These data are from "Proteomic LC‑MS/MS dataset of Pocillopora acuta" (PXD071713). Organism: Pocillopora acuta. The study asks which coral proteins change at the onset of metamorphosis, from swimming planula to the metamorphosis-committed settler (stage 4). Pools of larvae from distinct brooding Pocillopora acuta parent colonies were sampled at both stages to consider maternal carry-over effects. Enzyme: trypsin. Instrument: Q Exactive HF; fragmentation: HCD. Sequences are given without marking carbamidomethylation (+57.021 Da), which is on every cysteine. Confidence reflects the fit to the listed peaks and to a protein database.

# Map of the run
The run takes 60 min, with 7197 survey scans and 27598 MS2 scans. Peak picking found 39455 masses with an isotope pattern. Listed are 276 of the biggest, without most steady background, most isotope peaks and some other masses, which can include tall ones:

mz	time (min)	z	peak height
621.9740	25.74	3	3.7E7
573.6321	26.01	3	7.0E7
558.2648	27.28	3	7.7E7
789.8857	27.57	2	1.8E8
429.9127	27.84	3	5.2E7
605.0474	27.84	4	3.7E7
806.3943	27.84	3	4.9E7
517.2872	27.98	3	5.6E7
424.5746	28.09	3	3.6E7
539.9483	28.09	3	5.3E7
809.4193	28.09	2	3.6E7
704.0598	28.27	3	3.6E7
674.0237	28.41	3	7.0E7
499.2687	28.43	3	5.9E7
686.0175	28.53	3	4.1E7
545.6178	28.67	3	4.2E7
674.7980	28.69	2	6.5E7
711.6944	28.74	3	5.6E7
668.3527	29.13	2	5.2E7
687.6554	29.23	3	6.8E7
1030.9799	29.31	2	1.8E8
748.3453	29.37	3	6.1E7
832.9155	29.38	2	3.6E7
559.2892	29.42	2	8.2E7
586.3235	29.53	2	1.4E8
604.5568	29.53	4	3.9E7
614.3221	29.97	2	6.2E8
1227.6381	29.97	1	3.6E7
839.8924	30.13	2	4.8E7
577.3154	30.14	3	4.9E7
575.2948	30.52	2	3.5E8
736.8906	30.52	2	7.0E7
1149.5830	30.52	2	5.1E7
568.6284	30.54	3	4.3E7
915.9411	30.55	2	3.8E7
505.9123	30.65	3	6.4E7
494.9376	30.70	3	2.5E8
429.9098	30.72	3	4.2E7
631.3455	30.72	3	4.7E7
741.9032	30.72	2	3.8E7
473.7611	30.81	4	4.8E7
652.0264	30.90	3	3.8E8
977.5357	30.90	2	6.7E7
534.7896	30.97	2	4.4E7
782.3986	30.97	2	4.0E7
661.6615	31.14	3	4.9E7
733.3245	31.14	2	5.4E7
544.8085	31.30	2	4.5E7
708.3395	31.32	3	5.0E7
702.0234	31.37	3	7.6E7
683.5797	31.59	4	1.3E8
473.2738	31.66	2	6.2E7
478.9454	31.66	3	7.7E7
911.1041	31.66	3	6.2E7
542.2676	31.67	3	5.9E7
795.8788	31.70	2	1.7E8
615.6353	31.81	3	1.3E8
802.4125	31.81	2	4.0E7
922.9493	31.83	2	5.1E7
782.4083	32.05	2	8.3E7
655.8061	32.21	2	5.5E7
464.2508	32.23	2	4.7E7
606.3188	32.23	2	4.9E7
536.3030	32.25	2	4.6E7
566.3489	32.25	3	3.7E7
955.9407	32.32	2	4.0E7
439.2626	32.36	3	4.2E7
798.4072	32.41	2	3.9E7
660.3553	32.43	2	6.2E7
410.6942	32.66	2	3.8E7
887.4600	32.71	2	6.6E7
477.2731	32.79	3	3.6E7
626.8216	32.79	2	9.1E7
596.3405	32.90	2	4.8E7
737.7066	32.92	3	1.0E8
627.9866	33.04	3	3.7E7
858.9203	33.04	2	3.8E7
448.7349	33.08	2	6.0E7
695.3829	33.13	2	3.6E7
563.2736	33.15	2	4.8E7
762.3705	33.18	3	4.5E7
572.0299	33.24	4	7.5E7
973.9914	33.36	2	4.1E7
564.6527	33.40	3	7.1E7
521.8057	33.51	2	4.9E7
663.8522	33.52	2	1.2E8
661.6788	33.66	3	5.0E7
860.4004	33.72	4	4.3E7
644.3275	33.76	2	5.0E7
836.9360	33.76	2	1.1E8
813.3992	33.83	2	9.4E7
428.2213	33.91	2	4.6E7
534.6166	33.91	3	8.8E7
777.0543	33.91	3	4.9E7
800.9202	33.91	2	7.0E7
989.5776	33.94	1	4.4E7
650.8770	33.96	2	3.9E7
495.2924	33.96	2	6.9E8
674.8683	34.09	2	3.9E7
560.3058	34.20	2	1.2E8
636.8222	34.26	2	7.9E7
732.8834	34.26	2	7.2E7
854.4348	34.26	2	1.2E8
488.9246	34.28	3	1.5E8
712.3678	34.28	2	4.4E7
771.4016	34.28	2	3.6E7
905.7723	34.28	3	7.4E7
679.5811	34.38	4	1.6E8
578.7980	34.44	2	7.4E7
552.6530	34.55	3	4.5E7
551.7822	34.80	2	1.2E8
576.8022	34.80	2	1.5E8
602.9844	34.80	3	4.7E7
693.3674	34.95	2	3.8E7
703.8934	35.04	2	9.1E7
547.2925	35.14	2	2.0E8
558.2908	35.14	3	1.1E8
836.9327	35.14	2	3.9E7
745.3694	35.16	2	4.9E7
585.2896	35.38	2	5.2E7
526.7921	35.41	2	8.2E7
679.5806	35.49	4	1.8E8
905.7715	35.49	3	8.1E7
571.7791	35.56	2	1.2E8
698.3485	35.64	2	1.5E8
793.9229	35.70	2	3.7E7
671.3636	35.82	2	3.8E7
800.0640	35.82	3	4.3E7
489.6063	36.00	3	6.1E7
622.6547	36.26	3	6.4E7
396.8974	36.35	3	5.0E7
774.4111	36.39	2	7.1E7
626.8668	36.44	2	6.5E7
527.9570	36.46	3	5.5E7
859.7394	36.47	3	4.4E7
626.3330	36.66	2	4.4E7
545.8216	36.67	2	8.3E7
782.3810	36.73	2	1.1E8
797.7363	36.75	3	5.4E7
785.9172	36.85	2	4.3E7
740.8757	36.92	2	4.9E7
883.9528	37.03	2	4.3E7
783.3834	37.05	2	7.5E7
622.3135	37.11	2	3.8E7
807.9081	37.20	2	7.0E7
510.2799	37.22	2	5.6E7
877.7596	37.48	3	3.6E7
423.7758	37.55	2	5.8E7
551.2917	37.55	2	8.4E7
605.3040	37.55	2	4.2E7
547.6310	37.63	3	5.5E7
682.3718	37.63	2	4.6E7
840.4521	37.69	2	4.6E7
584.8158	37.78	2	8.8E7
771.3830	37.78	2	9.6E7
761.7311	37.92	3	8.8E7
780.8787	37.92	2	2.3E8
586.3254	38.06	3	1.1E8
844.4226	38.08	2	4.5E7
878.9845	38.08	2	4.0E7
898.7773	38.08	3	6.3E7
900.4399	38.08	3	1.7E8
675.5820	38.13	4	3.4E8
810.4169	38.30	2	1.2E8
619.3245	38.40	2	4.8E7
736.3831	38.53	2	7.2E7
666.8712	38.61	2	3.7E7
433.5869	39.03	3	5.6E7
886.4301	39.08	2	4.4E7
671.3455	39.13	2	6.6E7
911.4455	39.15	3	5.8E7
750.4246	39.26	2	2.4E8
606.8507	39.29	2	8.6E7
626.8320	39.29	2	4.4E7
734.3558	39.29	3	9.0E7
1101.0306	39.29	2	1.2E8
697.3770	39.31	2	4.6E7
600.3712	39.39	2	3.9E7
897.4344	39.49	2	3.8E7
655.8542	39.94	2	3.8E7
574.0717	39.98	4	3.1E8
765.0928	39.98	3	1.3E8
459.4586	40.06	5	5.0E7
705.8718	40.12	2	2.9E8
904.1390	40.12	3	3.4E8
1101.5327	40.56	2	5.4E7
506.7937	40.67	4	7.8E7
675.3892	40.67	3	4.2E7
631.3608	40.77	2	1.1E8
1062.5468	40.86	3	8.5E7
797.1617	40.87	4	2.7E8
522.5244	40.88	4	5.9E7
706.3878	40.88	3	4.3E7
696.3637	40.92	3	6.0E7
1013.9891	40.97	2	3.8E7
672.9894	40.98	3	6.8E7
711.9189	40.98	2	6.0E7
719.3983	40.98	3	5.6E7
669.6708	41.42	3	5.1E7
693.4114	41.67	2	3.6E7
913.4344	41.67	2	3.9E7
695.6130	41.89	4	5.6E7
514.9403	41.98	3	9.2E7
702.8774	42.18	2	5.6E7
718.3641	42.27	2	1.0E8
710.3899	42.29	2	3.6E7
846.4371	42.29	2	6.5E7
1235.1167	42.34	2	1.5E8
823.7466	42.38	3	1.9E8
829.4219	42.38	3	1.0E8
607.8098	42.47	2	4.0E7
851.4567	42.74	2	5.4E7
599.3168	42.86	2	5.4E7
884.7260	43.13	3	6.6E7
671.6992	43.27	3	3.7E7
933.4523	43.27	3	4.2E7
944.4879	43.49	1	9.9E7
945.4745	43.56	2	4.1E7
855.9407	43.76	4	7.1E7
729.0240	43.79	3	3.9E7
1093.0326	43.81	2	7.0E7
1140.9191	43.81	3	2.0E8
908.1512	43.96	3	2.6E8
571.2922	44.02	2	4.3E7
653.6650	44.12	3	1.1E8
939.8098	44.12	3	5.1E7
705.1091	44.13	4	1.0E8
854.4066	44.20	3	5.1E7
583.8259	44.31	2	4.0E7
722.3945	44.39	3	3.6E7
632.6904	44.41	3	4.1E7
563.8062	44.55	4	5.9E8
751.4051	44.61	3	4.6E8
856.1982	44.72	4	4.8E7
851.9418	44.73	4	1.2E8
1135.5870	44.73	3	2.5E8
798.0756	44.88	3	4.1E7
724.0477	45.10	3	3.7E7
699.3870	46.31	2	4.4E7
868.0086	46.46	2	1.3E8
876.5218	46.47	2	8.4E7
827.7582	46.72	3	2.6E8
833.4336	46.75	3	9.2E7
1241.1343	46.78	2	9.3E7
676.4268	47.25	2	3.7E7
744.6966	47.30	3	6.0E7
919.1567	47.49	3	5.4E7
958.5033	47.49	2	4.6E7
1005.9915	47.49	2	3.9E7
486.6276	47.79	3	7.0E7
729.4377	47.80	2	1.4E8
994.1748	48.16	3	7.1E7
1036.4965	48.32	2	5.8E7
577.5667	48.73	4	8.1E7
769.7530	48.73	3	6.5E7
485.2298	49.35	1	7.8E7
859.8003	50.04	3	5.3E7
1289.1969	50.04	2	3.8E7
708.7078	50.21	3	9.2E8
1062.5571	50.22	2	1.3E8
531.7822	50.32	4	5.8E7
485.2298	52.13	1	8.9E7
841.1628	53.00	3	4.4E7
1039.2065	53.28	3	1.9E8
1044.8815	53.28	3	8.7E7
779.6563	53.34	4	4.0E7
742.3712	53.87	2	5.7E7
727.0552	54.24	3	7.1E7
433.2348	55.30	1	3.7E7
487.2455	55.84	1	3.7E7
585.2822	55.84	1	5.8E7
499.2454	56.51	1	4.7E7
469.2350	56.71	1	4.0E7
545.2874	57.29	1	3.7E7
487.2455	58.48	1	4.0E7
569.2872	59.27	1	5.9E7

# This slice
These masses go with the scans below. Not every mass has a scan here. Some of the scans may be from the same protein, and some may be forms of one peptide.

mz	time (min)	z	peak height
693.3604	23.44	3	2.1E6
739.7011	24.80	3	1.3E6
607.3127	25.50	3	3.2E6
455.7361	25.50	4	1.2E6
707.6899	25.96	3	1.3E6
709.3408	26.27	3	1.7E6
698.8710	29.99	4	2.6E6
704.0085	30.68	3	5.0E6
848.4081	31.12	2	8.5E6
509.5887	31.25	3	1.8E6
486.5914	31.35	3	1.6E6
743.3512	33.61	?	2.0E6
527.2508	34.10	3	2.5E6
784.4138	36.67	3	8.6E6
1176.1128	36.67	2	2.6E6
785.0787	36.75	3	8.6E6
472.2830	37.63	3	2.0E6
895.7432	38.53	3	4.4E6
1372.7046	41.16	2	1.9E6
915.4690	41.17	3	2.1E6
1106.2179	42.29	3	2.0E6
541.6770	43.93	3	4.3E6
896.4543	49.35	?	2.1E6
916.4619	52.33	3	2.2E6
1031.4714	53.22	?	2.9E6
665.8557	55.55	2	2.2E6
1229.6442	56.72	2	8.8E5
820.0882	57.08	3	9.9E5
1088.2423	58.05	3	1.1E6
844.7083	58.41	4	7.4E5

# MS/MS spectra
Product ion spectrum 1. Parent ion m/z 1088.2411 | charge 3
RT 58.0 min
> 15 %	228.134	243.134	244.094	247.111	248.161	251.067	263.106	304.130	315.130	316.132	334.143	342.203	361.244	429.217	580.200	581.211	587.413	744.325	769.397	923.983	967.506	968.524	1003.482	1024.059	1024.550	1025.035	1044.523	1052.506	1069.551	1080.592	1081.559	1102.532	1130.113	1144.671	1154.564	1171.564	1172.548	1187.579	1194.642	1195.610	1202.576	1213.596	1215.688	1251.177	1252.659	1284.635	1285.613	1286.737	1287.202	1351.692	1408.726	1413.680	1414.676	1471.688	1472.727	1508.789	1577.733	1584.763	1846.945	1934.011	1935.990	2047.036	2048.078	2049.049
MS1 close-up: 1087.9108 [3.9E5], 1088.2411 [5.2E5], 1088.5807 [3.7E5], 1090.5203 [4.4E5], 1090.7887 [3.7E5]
Best match: VM(+15.99)SLNEALEVIISSNEETAASLKNDLLLTK with an M+1 precursor (85%)
Peak labels: 248.161 y2 | 361.244 y3 | 587.413 y5 | 1144.671 y10 | 1846.945 y17 | 923.983 y17^2 | 1934.011 y18 | 967.506 y18^2 | 1024.059 y19^2 | 1080.592 y20^2 | 1130.113 y21^2 | 1194.642 y22^2 | 1251.177 y23^2 | 247.111 b2 | 334.143 b3 | 1003.482 b9 | 1102.532 b10 | 316.132 b3-H2O | 429.217 b4-H2O | 744.325 b7-NH3 | 315.130 int. NEA | 342.203 int. LEV

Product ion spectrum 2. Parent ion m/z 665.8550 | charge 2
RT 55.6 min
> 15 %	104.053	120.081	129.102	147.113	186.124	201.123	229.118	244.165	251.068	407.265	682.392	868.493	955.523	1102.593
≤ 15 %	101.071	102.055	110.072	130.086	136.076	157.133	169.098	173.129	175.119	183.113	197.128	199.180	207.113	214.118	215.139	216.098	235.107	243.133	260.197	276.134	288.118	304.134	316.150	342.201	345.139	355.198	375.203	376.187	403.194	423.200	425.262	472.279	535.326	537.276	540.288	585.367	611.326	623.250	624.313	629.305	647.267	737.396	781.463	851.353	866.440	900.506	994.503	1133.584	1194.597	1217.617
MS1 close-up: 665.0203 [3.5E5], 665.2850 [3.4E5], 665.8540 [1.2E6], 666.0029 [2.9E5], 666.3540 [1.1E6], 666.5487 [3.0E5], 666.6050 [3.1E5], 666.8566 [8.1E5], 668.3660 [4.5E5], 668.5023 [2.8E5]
Best match: LDFSSVFQFLK (99%)
Peak labels: 147.113 y1 | 260.197 y2 | 407.265 y3 | 535.326 y4 | 682.392 y5 | 781.463 y6 | 868.493 y7 | 955.523 y8 | 1102.593 y9 | 1217.617 y10 | 229.118 b2 | 376.187 b3 | 129.102 y1-H2O | 130.086 y1-NH3 | 201.123 a2 | 207.113 int. FS-CO | 235.107 int. FS | 276.134 int. FQ | 375.203 int. VFQ | 423.200 int. FQF | 101.071 Imm-Q | 120.081 Imm-F

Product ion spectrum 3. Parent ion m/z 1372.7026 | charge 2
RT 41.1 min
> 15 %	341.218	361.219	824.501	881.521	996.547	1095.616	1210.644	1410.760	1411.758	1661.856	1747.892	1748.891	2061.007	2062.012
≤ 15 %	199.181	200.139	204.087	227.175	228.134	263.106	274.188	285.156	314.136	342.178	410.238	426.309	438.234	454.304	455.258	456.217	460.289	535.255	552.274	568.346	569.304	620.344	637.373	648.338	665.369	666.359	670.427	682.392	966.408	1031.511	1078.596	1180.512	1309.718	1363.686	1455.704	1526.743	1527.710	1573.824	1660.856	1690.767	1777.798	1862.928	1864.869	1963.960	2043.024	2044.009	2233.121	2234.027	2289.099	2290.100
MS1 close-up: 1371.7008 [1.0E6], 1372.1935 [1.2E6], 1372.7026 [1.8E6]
Best match: LINLGGNPTDSSYTVDVDGPGPLVSVR with an M+2 precursor (99%)
Peak labels: 274.188 y2 | 361.219 y3 | 460.289 y4 | 670.427 y6 | 824.501 y8 | 881.521 y9 | 996.547 y10 | 1095.616 y11 | 1210.644 y12 | 1309.718 y13 | 1410.760 y14 | 1573.824 y15 | 1660.856 y16 | 1747.892 y17 | 1862.928 y18 | 1963.960 y19 | 2061.007 y20 | 2289.099 y23 | 227.175 b2 | 341.218 b3 | 454.304 b4 | 568.346 b6 | 682.392 b7 | 1078.596 y11-NH3 | 665.369 b7-NH3 | 199.181 a2 | 426.309 a4 | 200.139 int. IN-CO | 228.134 int. IN | 285.156 int. NLG | 314.136 int. PTD | 342.178 int. NLGG | 1411.758 y14 iso1 | 1661.856 y16 iso1 | 1748.891 y17 iso1 | 2062.012 y20 iso1 | 2290.100 y23 iso1

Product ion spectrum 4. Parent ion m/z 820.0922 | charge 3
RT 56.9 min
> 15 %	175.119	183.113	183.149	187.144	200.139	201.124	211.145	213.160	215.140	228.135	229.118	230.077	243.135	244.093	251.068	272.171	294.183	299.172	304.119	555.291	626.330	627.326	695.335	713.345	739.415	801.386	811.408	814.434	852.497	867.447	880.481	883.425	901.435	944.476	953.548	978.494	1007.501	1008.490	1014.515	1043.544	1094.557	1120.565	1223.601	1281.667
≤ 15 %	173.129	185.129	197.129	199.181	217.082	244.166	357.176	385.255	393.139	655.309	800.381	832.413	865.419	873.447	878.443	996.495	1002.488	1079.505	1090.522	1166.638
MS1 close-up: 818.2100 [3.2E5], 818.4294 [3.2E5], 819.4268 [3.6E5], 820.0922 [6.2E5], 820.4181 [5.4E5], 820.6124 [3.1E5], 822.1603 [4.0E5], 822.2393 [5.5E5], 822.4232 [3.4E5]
Best match: EVIDQQSTLYDNVTIIANFFK (99%)
Peak labels: 294.183 y2 | 555.291 y4 | 626.330 y5 | 739.415 y6 | 852.497 y7 | 953.548 y8 | 1166.638 y10 | 1281.667 y11 | 873.447 y15^2 | 229.118 b2 | 713.345 b6 | 800.381 b7 | 901.435 b8 | 1014.515 b9 | 695.335 b6-H2O | 883.425 b8-H2O | 996.495 b9-H2O | 201.124 a2 | 299.172 int. IAN | 357.176 int. IDQ | 393.139 int. YDN

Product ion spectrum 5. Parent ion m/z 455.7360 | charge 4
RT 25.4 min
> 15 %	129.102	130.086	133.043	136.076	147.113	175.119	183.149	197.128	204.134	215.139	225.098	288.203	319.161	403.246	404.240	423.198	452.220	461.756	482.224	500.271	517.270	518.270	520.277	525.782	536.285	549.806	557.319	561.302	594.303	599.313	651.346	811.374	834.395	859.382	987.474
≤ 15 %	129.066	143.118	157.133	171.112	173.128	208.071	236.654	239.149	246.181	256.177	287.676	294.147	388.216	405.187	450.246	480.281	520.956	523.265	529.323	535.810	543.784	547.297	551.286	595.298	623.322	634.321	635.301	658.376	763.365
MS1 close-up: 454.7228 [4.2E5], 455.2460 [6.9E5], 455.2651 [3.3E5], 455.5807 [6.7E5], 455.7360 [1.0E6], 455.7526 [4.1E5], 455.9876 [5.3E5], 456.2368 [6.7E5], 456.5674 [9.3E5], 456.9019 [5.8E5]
Best match: SHPTISPIKDYVYDGK (99%)
Peak labels: 147.113 y1 | 204.134 y2 | 319.161 y3 | 482.224 y4 | 859.382 y7 | 987.474 y8 | 599.313 y10^2 | 225.098 b2 | 423.198 b4 | 536.285 b5 | 623.322 b6 | 129.102 y1-H2O | 130.086 y1-NH3 | 634.321 y11-NH3^2 | 405.187 b4-H2O | 518.270 b5-H2O | 520.277 int. IKDY | 136.076 Imm-Y

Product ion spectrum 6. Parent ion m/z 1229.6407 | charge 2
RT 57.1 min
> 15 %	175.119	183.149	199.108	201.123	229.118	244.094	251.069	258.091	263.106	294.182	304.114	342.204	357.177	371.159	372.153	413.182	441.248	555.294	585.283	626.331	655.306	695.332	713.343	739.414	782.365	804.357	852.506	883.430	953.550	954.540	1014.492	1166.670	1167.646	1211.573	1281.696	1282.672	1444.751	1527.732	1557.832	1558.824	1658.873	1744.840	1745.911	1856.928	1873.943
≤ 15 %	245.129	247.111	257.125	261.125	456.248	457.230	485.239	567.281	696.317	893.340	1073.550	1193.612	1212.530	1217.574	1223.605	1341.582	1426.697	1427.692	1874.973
The same neutral mass as scan 4, in a different charge state and at about the same time. The peaks in common include scan 4's b6, b9, y2, y4, y5, y6, y7 and y8.
Best match: EVIDQQSTLYDNVTIIANFFK (90%)
Peak labels: 294.182 y2 | 441.248 y3 | 555.294 y4 | 626.331 y5 | 739.414 y6 | 852.506 y7 | 953.550 y8 | 1166.670 y10 | 1281.696 y11 | 1444.751 y12 | 1557.832 y13 | 1658.873 y14 | 1745.911 y15 | 1873.943 y16 | 229.118 b2 | 342.204 b3 | 457.230 b4 | 585.283 b5 | 713.343 b6 | 1014.492 b9 | 1856.928 y16-NH3 | 567.281 b5-H2O | 695.332 b6-H2O | 696.317 b6-NH3 | 782.365 b7-H2O | 883.430 b8-H2O | 201.123 a2 | 244.094 int. DQ | 257.125 int. QQ | 357.177 int. IDQ | 372.153 int. DQQ | 456.248 int. VIDQ | 485.239 int. IDQQ | 1558.824 y13 iso1

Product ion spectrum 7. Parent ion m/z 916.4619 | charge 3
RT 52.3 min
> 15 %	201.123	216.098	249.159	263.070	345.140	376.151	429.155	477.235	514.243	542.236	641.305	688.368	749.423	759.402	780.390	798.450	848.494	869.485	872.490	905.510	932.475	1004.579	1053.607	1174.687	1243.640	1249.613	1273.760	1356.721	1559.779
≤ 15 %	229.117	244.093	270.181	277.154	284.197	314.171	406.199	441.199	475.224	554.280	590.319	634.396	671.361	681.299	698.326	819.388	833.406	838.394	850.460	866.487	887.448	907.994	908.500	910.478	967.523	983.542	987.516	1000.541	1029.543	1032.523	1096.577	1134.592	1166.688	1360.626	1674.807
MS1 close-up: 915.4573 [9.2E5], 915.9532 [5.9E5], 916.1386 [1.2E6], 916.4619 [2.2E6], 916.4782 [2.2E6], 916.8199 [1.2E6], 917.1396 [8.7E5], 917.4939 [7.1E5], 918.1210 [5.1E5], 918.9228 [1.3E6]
Best match: DLETLVSSLQAECADLQLANGELQK with an M+2 precursor (90%)
Peak labels: 688.368 y6 | 759.402 y7 | 872.490 y8 | 1000.541 y9 | 229.117 b2 | 671.361 b6 | 441.199 b4-H2O | 554.280 b5-H2O | 201.123 a2

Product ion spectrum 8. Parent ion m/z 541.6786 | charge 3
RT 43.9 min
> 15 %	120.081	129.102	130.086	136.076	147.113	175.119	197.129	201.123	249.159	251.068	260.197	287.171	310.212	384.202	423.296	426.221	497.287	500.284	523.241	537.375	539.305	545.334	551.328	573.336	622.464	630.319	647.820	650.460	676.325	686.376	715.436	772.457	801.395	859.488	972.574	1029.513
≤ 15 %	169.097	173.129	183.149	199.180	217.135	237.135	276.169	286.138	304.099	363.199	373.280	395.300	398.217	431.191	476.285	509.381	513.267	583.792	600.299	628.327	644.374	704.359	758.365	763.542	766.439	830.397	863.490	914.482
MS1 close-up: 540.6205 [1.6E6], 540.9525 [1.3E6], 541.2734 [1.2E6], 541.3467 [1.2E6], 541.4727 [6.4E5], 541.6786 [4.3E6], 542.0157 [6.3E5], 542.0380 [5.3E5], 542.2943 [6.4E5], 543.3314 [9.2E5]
Best match: KVPVLIISGGLGDLIK with an M+1 precursor (99%)
Peak labels: 147.113 y1 | 260.197 y2 | 373.280 y3 | 545.334 y5 | 715.436 y7 | 772.457 y8 | 859.488 y9 | 972.574 y10 | 537.375 b5 | 650.460 b6 | 763.542 b7 | 129.102 y1-H2O | 130.086 y1-NH3 | 509.381 a5 | 622.464 a6 | 286.138 int. LGD | 310.212 int. PVL | 423.296 int. PVLI

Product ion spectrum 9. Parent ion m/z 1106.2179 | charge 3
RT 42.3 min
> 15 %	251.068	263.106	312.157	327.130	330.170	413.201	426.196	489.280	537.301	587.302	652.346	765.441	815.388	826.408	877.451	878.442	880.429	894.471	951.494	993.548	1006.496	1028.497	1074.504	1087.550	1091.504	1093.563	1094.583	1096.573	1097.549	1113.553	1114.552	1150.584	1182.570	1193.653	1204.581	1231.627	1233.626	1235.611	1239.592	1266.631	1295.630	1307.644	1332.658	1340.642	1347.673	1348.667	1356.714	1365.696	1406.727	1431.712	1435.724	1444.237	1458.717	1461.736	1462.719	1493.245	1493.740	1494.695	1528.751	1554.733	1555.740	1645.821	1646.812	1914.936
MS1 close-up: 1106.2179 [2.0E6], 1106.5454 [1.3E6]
Best match: TVEPSGLLFHTQMGGGSSGDYVTVELYGGSLR with an M+2 precursor (85%)
Peak labels: 489.280 y5 | 652.346 y6 | 894.471 y8 | 993.548 y9 | 1094.583 y10 | 1193.653 y11 | 1356.714 y12 | 1528.751 y14 | 880.429 y17^2 | 1493.245 y29^2 | 330.170 b3 | 1555.740 b15 | 877.451 y8-NH3 | 312.157 b3-H2O | 413.201 int. VEPS | 1493.740 y29^2 iso1

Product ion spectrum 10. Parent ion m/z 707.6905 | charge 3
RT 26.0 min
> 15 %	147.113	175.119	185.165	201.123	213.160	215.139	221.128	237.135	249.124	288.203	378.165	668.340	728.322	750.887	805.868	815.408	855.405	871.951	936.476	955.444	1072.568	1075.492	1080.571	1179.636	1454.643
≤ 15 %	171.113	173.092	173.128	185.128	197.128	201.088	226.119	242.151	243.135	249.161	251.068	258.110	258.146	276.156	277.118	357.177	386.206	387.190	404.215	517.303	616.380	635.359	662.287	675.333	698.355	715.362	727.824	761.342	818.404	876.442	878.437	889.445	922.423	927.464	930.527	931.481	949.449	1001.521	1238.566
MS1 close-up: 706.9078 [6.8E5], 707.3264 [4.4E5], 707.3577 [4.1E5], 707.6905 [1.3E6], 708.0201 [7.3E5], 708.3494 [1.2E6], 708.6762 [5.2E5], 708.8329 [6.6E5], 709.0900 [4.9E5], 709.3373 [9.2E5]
Best match: TFELEANDKAQEQVIQEK with an M+1 precursor (99%)
Peak labels: 147.113 y1 | 276.156 y2 | 404.215 y3 | 517.303 y4 | 1001.521 y8 | 1072.568 y9 | 715.362 y12^2 | 750.887 y13^2 | 815.408 y14^2 | 871.951 y15^2 | 936.476 y16^2 | 249.124 b2 | 378.165 b3 | 258.146 y2-H2O | 386.206 y3-H2O | 387.190 y3-NH3 | 927.464 y16-H2O^2 | 221.128 a2 | 357.177 int. EQV

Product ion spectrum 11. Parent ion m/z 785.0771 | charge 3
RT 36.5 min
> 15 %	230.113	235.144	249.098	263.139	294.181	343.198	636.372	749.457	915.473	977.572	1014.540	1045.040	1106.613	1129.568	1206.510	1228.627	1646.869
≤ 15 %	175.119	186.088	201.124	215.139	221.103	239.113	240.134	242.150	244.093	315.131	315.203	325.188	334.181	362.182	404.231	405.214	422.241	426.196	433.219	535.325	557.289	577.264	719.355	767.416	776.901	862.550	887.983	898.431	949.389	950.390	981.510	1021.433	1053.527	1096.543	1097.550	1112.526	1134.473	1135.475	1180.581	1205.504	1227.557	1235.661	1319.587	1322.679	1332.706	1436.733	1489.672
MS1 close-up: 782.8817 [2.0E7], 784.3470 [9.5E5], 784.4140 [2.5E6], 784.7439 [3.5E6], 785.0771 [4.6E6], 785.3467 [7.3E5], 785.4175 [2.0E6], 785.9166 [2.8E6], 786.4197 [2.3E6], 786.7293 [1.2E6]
Best match: YVANEKPINSEEDILTLQFK with an M+2 precursor (99%)
Peak labels: 294.181 y2 | 422.241 y3 | 535.325 y4 | 636.372 y5 | 749.457 y6 | 862.550 y7 | 977.572 y8 | 1106.613 y9 | 1235.661 y10 | 1322.679 y11 | 1436.733 y12 | 1646.869 y14 | 887.983 y15^2 | 1045.040 y18^2 | 263.139 b2 | 334.181 b3 | 577.264 b5 | 1489.672 b13 | 404.231 y3-H2O | 405.214 y3-NH3 | 235.144 a2 | 186.088 int. AN | 215.139 int. LT | 242.150 int. LQ | 244.093 int. NE | 315.131 int. ANE | 325.188 int. PIN | 343.198 int. TLQ

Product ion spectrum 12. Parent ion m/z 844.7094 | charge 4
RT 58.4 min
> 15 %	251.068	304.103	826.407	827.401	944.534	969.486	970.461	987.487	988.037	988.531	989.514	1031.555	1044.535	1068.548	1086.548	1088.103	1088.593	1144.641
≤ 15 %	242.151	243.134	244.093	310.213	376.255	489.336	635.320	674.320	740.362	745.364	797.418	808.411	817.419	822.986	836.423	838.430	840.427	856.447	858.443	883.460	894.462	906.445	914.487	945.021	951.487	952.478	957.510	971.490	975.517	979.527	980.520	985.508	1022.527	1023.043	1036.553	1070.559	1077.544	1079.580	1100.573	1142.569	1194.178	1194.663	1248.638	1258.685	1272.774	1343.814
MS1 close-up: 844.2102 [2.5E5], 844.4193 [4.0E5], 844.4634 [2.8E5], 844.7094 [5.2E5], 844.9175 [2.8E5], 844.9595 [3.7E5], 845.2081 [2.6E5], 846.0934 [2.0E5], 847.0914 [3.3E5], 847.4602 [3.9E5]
Best match: VMSLNEALEVIISSNEETAASLKNDLLLTKK with an M+2 precursor (90%)
Peak labels: 376.255 y3 | 489.336 y4 | 1272.774 y11 | 1343.814 y12 | 822.986 y15^2 | 944.534 y17^2 | 988.037 y18^2 | 1031.555 y19^2 | 1088.103 y20^2 | 1144.641 y21^2 | 1194.178 y22^2 | 1258.685 y23^2 | 674.320 b6 | 745.364 b7 | 858.443 b8 | 987.487 b9 | 1086.548 b10 | 979.527 y18-NH3^2 | 1023.043 y19-NH3^2 | 1079.580 y20-NH3^2 | 840.427 b8-H2O | 969.486 b9-H2O | 970.461 b9-NH3 | 1068.548 b10-H2O | 243.134 int. LE | 244.093 int. NE | 988.531 y18^2 iso1

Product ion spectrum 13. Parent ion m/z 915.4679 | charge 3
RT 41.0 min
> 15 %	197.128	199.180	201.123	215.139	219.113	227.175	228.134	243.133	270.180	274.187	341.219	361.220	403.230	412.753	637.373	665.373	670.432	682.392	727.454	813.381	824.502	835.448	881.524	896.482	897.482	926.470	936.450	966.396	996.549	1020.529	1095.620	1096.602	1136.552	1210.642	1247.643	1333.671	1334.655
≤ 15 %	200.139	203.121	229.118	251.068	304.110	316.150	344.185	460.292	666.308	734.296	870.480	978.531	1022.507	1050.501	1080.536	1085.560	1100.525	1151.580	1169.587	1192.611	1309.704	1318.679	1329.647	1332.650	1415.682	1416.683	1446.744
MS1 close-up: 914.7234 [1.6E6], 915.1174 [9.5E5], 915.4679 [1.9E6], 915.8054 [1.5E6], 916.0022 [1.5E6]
Best match: LINLGGNPTDSSYTVDVDGPGPLVSVR with an M+2 precursor (99%)
Peak labels: 274.187 y2 | 361.220 y3 | 460.292 y4 | 670.432 y6 | 727.454 y7 | 824.502 y8 | 412.753 y8^2 | 881.524 y9 | 996.549 y10 | 1095.620 y11 | 1210.642 y12 | 1309.704 y13 | 227.175 b2 | 341.219 b3 | 682.392 b7 | 1169.587 b12 | 1332.650 b13 | 978.531 y10-H2O | 1022.507 y20-NH3^2 | 1136.552 y23-NH3^2 | 665.373 b7-NH3 | 1151.580 b12-H2O | 1415.682 b14-H2O | 1416.683 b14-NH3 | 199.180 a2 | 200.139 int. IN-CO | 201.123 int. TV | 228.134 int. IN | 316.150 int. TVD

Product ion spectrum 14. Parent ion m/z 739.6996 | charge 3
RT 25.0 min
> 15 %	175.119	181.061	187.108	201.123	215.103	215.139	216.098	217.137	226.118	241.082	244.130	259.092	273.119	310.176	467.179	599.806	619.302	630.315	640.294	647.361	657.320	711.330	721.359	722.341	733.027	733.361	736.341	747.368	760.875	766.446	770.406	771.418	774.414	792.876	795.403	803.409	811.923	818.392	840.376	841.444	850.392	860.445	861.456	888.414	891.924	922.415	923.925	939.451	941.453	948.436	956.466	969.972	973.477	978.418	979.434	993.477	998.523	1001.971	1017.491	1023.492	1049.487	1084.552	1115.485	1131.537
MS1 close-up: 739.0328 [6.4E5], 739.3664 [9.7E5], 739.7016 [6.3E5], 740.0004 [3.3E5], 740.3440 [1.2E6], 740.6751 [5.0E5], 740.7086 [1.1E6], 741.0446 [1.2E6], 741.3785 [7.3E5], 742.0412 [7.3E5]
Best match: RLEEELADKNDQYTSLYK with an M+2 precursor (90%)
Peak labels: 310.176 y2 | 774.414 y6 | 1017.491 y8 | 1131.537 y9 | 630.315 y10^2 | 657.320 b5 | 770.406 b6 | 841.444 b7 | 956.466 b8 | 1084.552 b9 | 599.806 b10^2 | 721.359 b12^2 | 640.294 b5-NH3 | 939.451 b8-NH3 | 888.414 b15-NH3^2 | 733.027 precursor-H2O^3 | 733.361 precursor-NH3^3

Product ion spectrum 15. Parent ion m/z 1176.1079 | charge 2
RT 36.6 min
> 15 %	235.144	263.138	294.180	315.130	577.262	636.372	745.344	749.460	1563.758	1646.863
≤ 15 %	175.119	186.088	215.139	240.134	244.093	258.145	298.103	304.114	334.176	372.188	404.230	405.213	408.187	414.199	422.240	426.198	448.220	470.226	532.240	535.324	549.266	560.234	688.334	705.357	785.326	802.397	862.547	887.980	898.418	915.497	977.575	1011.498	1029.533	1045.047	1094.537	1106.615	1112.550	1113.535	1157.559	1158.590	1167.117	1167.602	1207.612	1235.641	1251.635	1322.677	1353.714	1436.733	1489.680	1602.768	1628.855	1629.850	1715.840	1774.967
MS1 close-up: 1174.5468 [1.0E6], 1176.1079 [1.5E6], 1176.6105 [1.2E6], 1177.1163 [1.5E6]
Best match: YVANEKPINSEEDILTLQFK (99%)
Peak labels: 294.180 y2 | 422.240 y3 | 535.324 y4 | 636.372 y5 | 749.460 y6 | 862.547 y7 | 977.575 y8 | 1106.615 y9 | 1235.641 y10 | 1322.677 y11 | 1436.733 y12 | 1646.863 y14 | 1774.967 y15 | 887.980 y15^2 | 1045.047 y18^2 | 263.138 b2 | 334.176 b3 | 448.220 b4 | 577.262 b5 | 705.357 b6 | 802.397 b7 | 915.497 b8 | 1029.533 b9 | 1489.680 b13 | 745.344 b13^2 | 1602.768 b14 | 1715.840 b15 | 404.230 y3-H2O | 405.213 y3-NH3 | 1628.855 y14-H2O | 1629.850 y14-NH3 | 560.234 b5-NH3 | 688.334 b6-NH3 | 1094.537 b19-NH3^2 | 235.144 a2 | 549.266 a5 | 1167.117 precursor-H2O^2 | 1167.602 precursor-NH3^2 | 186.088 int. AN | 215.139 int. LT | 240.134 int. EK-H2O | 244.093 int. NE | 258.145 int. EK | 315.130 int. ANE | 372.188 int. NEK | 414.199 int. VANE

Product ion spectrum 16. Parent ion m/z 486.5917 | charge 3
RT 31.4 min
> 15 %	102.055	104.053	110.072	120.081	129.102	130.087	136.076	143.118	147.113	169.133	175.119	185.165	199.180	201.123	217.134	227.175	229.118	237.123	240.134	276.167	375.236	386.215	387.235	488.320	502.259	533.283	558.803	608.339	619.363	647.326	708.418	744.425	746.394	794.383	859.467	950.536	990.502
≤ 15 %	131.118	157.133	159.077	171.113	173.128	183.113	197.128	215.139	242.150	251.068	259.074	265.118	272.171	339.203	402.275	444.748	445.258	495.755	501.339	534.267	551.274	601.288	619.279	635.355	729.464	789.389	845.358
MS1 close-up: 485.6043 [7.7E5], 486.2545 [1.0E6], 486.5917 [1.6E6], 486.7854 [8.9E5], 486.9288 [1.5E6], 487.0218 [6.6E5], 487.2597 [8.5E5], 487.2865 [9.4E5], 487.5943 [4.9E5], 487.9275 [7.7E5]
Best match: SGVTYELVSHIPR (35%)
Peak labels: 175.119 y1 | 272.171 y2 | 708.418 y6 | 950.536 y8 | 619.279 b6-H2O | 102.055 Imm-E | 110.072 Imm-H | 136.076 Imm-Y

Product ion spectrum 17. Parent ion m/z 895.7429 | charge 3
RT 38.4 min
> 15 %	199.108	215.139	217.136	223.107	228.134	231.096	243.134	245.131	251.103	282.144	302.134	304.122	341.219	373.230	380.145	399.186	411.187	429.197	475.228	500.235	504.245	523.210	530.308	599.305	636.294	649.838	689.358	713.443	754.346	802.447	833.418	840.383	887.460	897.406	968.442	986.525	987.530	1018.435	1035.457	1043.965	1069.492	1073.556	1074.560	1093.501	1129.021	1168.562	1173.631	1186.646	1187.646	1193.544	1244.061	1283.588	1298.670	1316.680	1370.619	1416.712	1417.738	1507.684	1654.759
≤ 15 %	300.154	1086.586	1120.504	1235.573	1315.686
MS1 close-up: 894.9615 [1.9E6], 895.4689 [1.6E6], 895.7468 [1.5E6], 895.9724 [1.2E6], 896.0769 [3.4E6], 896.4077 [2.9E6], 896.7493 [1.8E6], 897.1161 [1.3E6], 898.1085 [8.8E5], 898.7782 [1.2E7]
Best match: TPTEAVGNNFFHSDVTAGGFIGCMR (99%)
Peak labels: 523.210 y4 | 636.294 y5 | 840.383 y7 | 897.406 y8 | 968.442 y9 | 1069.492 y10 | 1168.562 y11 | 1283.588 y12 | 1370.619 y13 | 1507.684 y14 | 754.346 y14^2 | 1654.759 y15 | 1043.965 y19^2 | 1093.501 y20^2 | 1129.021 y21^2 | 1193.544 y22^2 | 1244.061 y23^2 | 199.108 b2 | 300.154 b3 | 429.197 b4 | 500.235 b5 | 599.305 b6 | 1035.457 y19-NH3^2 | 1120.504 y21-NH3^2 | 282.144 b3-H2O | 411.187 b4-H2O | 228.134 int. AVG | 231.096 int. TE | 302.134 int. TEA | 399.186 int. PTEA

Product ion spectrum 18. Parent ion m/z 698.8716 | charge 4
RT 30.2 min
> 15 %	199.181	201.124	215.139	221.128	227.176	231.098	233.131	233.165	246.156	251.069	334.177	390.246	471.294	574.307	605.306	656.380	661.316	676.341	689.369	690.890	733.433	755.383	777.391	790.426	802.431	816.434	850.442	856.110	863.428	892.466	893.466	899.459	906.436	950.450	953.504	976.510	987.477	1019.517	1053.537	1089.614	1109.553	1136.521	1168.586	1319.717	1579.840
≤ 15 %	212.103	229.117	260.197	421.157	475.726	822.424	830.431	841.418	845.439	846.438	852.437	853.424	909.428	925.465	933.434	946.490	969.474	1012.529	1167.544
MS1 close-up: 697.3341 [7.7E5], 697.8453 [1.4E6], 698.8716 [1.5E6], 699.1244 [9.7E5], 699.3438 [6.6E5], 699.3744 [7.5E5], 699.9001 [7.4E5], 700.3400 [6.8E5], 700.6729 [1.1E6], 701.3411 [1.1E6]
Best match: IITTGDKGTPTQPYTEDIKYVPNLK (90%)
Peak labels: 260.197 y2 | 471.294 y4 | 733.433 y6 | 1319.717 y11 | 1579.840 y13 | 790.426 y13^2 | 953.504 y16^2 | 822.424 y22^3 | 856.110 y23^3 | 227.176 b2 | 852.437 b16^2 | 845.439 y14-H2O^2 | 199.181 a2

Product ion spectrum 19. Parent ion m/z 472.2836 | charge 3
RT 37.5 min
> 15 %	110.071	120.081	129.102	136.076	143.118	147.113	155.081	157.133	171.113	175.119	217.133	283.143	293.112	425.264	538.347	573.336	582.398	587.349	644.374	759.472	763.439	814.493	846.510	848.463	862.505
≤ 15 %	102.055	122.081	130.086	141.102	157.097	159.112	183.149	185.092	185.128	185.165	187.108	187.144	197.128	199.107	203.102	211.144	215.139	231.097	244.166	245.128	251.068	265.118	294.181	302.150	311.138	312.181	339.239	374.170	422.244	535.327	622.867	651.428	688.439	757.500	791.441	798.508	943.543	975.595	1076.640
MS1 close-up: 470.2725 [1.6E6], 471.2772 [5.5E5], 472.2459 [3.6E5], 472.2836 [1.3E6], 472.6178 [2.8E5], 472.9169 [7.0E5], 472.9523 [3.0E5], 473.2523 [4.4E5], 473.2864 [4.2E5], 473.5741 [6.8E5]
Best match: GIAPTLVDLIM(+15.99)KK (99%)
Peak labels: 147.113 y1 | 422.244 y3 | 535.327 y4 | 763.439 y6 | 862.505 y7 | 975.595 y8 | 1076.640 y9 | 587.349 y10^2 | 622.867 y11^2 | 171.113 b2 | 129.102 y1-H2O | 130.086 y1-NH3 | 798.508 y7-CH4SO | 143.118 a2

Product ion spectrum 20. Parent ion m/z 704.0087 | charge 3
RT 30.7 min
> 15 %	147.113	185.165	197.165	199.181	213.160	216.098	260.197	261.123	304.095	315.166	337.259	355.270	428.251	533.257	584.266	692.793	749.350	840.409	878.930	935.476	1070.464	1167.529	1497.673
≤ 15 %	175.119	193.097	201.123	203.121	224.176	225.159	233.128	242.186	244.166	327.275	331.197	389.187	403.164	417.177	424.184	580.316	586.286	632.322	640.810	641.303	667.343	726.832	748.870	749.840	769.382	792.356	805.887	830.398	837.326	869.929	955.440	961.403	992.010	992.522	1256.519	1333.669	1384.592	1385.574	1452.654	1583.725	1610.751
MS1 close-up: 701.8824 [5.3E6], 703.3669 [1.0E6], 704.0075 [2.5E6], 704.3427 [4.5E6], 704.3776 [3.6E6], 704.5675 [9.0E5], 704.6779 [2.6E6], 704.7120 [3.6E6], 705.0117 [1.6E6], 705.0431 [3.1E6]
Best match: TNVIVMGDLPDDAHVSDSPK (99%)
Peak labels: 147.113 y1 | 244.166 y2 | 331.197 y3 | 533.257 y5 | 632.322 y6 | 769.382 y7 | 840.409 y8 | 955.440 y9 | 1070.464 y10 | 1167.529 y11 | 584.266 y11^2 | 640.810 y12^2 | 1452.654 y14 | 726.832 y14^2 | 792.356 y15^2 | 216.098 b2 | 315.166 b3 | 428.251 b4 | 830.398 b8 | 185.165 int. VI-CO | 213.160 int. VI | 304.095 int. MGD | 403.164 int. VMGD | 417.177 int. MGDL

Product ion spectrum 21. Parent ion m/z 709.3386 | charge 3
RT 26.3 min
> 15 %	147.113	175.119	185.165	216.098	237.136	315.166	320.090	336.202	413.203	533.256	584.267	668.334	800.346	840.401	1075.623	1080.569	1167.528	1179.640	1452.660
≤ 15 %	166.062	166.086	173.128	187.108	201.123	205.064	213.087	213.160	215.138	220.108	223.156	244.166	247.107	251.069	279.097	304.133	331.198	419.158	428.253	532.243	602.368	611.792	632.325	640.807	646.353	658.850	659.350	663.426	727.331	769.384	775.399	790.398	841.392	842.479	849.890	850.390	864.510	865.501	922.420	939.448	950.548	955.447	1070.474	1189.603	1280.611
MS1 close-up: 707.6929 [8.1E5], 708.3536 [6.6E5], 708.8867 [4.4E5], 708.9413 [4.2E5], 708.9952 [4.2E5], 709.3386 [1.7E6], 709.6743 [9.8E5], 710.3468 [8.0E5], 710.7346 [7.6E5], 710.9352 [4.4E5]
Compared with scan 20, this peptide measures about 15.99 Da heavier. The peaks in common include scan 20's y6, y7, y9, y10, y11, y11^2, y12^2 and y14. Moved by the same mass, divided by the ion's charge: scan 20's y15^2 to 800.346.
Best match: TNVIVM(+15.99)GDLPDDAHVSDSPK (99%)
Peak labels: 147.113 y1 | 244.166 y2 | 331.198 y3 | 533.256 y5 | 632.325 y6 | 769.384 y7 | 955.447 y9 | 1070.474 y10 | 1167.528 y11 | 584.267 y11^2 | 1280.611 y12 | 640.807 y12^2 | 1452.660 y14 | 800.346 y15^2 | 849.890 y16^2 | 216.098 b2 | 315.166 b3 | 428.253 b4 | 185.165 int. VI-CO | 187.108 int. VS | 205.064 int. M(+15.99)G | 213.087 int. PD | 213.160 int. VI | 237.136 int. HV | 304.133 int. VM(+15.99)G | 320.090 int. M(+15.99)GD | 419.158 int. VM(+15.99)GD | 850.390 y16^2 iso1

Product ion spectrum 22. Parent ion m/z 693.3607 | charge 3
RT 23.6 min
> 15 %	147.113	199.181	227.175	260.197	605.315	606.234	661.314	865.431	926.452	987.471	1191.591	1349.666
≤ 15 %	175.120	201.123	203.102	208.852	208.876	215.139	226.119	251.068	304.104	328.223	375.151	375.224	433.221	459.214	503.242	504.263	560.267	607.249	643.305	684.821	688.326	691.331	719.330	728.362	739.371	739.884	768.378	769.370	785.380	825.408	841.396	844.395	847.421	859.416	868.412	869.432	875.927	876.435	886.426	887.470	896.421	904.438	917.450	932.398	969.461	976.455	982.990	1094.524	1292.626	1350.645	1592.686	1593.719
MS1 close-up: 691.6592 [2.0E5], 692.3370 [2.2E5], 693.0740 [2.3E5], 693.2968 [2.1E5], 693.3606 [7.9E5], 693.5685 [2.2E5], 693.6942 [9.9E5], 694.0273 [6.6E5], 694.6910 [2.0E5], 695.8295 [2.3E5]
Against scan 18, this peptide measures about 714.40 Da lighter. Shared peaks include scan 18's b2 and y2. Shifted by that mass, divided by the ion's charge: scan 18's y11 to 605.315 (y5 here), y13 to 865.431 (y7 here), y13^2 to 433.221 (y7^2 here).
Best match: IITTGDKGTPTQPYTEDIK (99%)
Peak labels: 147.113 y1 | 260.197 y2 | 375.224 y3 | 504.263 y4 | 605.315 y5 | 768.378 y6 | 865.431 y7 | 433.221 y7^2 | 1191.591 y10 | 1292.626 y11 | 1349.666 y12 | 825.408 y15^2 | 875.927 y16^2 | 926.452 y17^2 | 982.990 y18^2 | 227.175 b2 | 328.223 b3 | 847.421 y7-H2O | 976.455 y8-NH3 | 917.450 y17-H2O^2 | 199.181 a2 | 203.102 int. TT | 215.139 int. IT | 226.119 int. QP | 375.151 int. TTGD | 688.326 int. PTQPYT | 719.330 int. PYTEDI | 876.435 y16^2 iso1

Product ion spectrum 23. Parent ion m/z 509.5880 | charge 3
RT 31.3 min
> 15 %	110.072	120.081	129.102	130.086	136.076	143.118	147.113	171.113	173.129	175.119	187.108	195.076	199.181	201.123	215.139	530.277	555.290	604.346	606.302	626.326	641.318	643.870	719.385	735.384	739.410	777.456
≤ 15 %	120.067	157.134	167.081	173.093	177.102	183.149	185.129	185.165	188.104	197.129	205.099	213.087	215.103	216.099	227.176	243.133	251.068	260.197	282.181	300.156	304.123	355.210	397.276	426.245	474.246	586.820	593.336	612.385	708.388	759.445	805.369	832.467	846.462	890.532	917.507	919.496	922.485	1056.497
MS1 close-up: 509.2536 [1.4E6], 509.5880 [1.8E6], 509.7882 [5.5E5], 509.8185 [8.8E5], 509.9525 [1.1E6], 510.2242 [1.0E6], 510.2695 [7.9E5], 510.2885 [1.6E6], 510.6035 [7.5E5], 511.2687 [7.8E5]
Best match: NTDVEDLLAEAHAK with an M+1 precursor (99%)
Peak labels: 147.113 y1 | 355.210 y3 | 426.245 y4 | 555.290 y5 | 626.326 y6 | 739.410 y7 | 216.099 b2 | 129.102 y1-H2O | 130.086 y1-NH3 | 201.123 y2-NH3 | 188.104 a2 | 110.072 Imm-H

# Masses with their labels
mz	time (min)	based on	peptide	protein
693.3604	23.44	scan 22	IITTGDKGTPTQPYTEDIK	EGF-like domain-containing protein (A0A3M6TMA0)
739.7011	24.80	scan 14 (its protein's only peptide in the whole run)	RLEEELADKNDQYTSLYK with an M+2 precursor	Uncharacterized protein (A0A3M6TXJ0) (rests on one peptide)
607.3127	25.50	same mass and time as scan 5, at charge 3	SHPTISPIKDYVYDGK	EGF-like domain-containing protein (A0A3M6TMA0)
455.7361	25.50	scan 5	SHPTISPIKDYVYDGK	EGF-like domain-containing protein (A0A3M6TMA0)
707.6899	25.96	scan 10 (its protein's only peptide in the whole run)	TFELEANDKAQEQVIQEK with an M+1 precursor	Uncharacterized protein (A0A3M6TXJ0) (rests on one peptide)
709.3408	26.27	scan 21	TNVIVM(+15.99)GDLPDDAHVSDSPK	5'-nucleotidase (A0A3M6TID4)
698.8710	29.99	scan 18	IITTGDKGTPTQPYTEDIKYVPNLK	EGF-like domain-containing protein (A0A3M6TMA0)
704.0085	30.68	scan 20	TNVIVMGDLPDDAHVSDSPK	5'-nucleotidase (A0A3M6TID4)
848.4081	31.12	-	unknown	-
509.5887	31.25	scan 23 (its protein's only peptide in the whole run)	NTDVEDLLAEAHAK with an M+1 precursor	Uncharacterized protein (A0A3M6TXJ0) (rests on one peptide)
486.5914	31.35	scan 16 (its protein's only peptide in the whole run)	SGVTYELVSHIPR (only a guess)	Kinesin motor domain-containing protein (A0A3M6TUX3), if the peptide is right (rests on one peptide)
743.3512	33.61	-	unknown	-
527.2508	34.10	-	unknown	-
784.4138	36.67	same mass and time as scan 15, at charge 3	YVANEKPINSEEDILTLQFK	EGF-like domain-containing protein (A0A3M6TMA0)
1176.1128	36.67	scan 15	YVANEKPINSEEDILTLQFK	EGF-like domain-containing protein (A0A3M6TMA0)
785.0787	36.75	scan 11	YVANEKPINSEEDILTLQFK with an M+2 precursor	EGF-like domain-containing protein (A0A3M6TMA0)
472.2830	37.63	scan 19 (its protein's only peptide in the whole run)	GIAPTLVDLIM(+15.99)KK	RRM domain-containing protein (A0A3M6V6D8) (rests on one peptide)
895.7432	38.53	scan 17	TPTEAVGNNFFHSDVTAGGFIGCMR	a variant or close relative of EGF-like domain-containing protein (A0A3M6TMA0)
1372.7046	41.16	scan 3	LINLGGNPTDSSYTVDVDGPGPLVSVR with an M+2 precursor	a variant or close relative of EGF-like domain-containing protein (A0A3M6TMA0)
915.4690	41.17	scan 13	LINLGGNPTDSSYTVDVDGPGPLVSVR with an M+2 precursor	a variant or close relative of EGF-like domain-containing protein (A0A3M6TMA0)
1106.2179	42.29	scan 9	TVEPSGLLFHTQMGGGSSGDYVTVELYGGSLR with an M+2 precursor	EGF-like domain-containing protein (A0A3M6TMA0)
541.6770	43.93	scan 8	KVPVLIISGGLGDLIK with an M+1 precursor	5'-nucleotidase (A0A3M6TID4)
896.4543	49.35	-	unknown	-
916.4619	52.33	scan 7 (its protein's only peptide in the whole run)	DLETLVSSLQAECADLQLANGELQK with an M+2 precursor	Uncharacterized protein (A0A3M6TXJ0) (rests on one peptide)
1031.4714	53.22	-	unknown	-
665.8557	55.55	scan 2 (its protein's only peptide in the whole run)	LDFSSVFQFLK	3-hydroxyisobutyrate dehydrogenase (A0A3M6U2N5) (rests on one peptide)
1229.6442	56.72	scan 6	EVIDQQSTLYDNVTIIANFFK	5'-nucleotidase (A0A3M6TID4)
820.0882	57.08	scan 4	EVIDQQSTLYDNVTIIANFFK	5'-nucleotidase (A0A3M6TID4)
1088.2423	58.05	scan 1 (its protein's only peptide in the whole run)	VM(+15.99)SLNEALEVIISSNEETAASLKNDLLLTK with an M+1 precursor	Uncharacterized protein (A0A3M6TXJ0) (rests on one peptide)
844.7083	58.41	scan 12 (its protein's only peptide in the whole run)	VMSLNEALEVIISSNEETAASLKNDLLLTKK with an M+2 precursor	Uncharacterized protein (A0A3M6TXJ0) (rests on one peptide)

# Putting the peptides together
- Scans 1, 7, 10, 12, 14 and 23: 6 peptides of Uncharacterized protein (pdam_00009356, A0A3M6TXJ0, Pocillopora damicornis). These scans cover residues 2258-2282, 3021-3038, 3082-3112, 3329-3342 and 3559-3576 of its 4074 residues.
- Scans 3, 5, 9, 11, 13, 15, 17, 18 and 22: 7 peptides of EGF-like domain-containing protein (pdam_00004886, A0A3M6TMA0, Pocillopora damicornis) or of its close relatives.
- Scans 4, 6, 8, 20 and 21: 3 peptides of 5'-nucleotidase (pdam_00011577, A0A3M6TID4, Pocillopora damicornis). These scans cover residues 176-212 and 248-267 of its 1097 residues.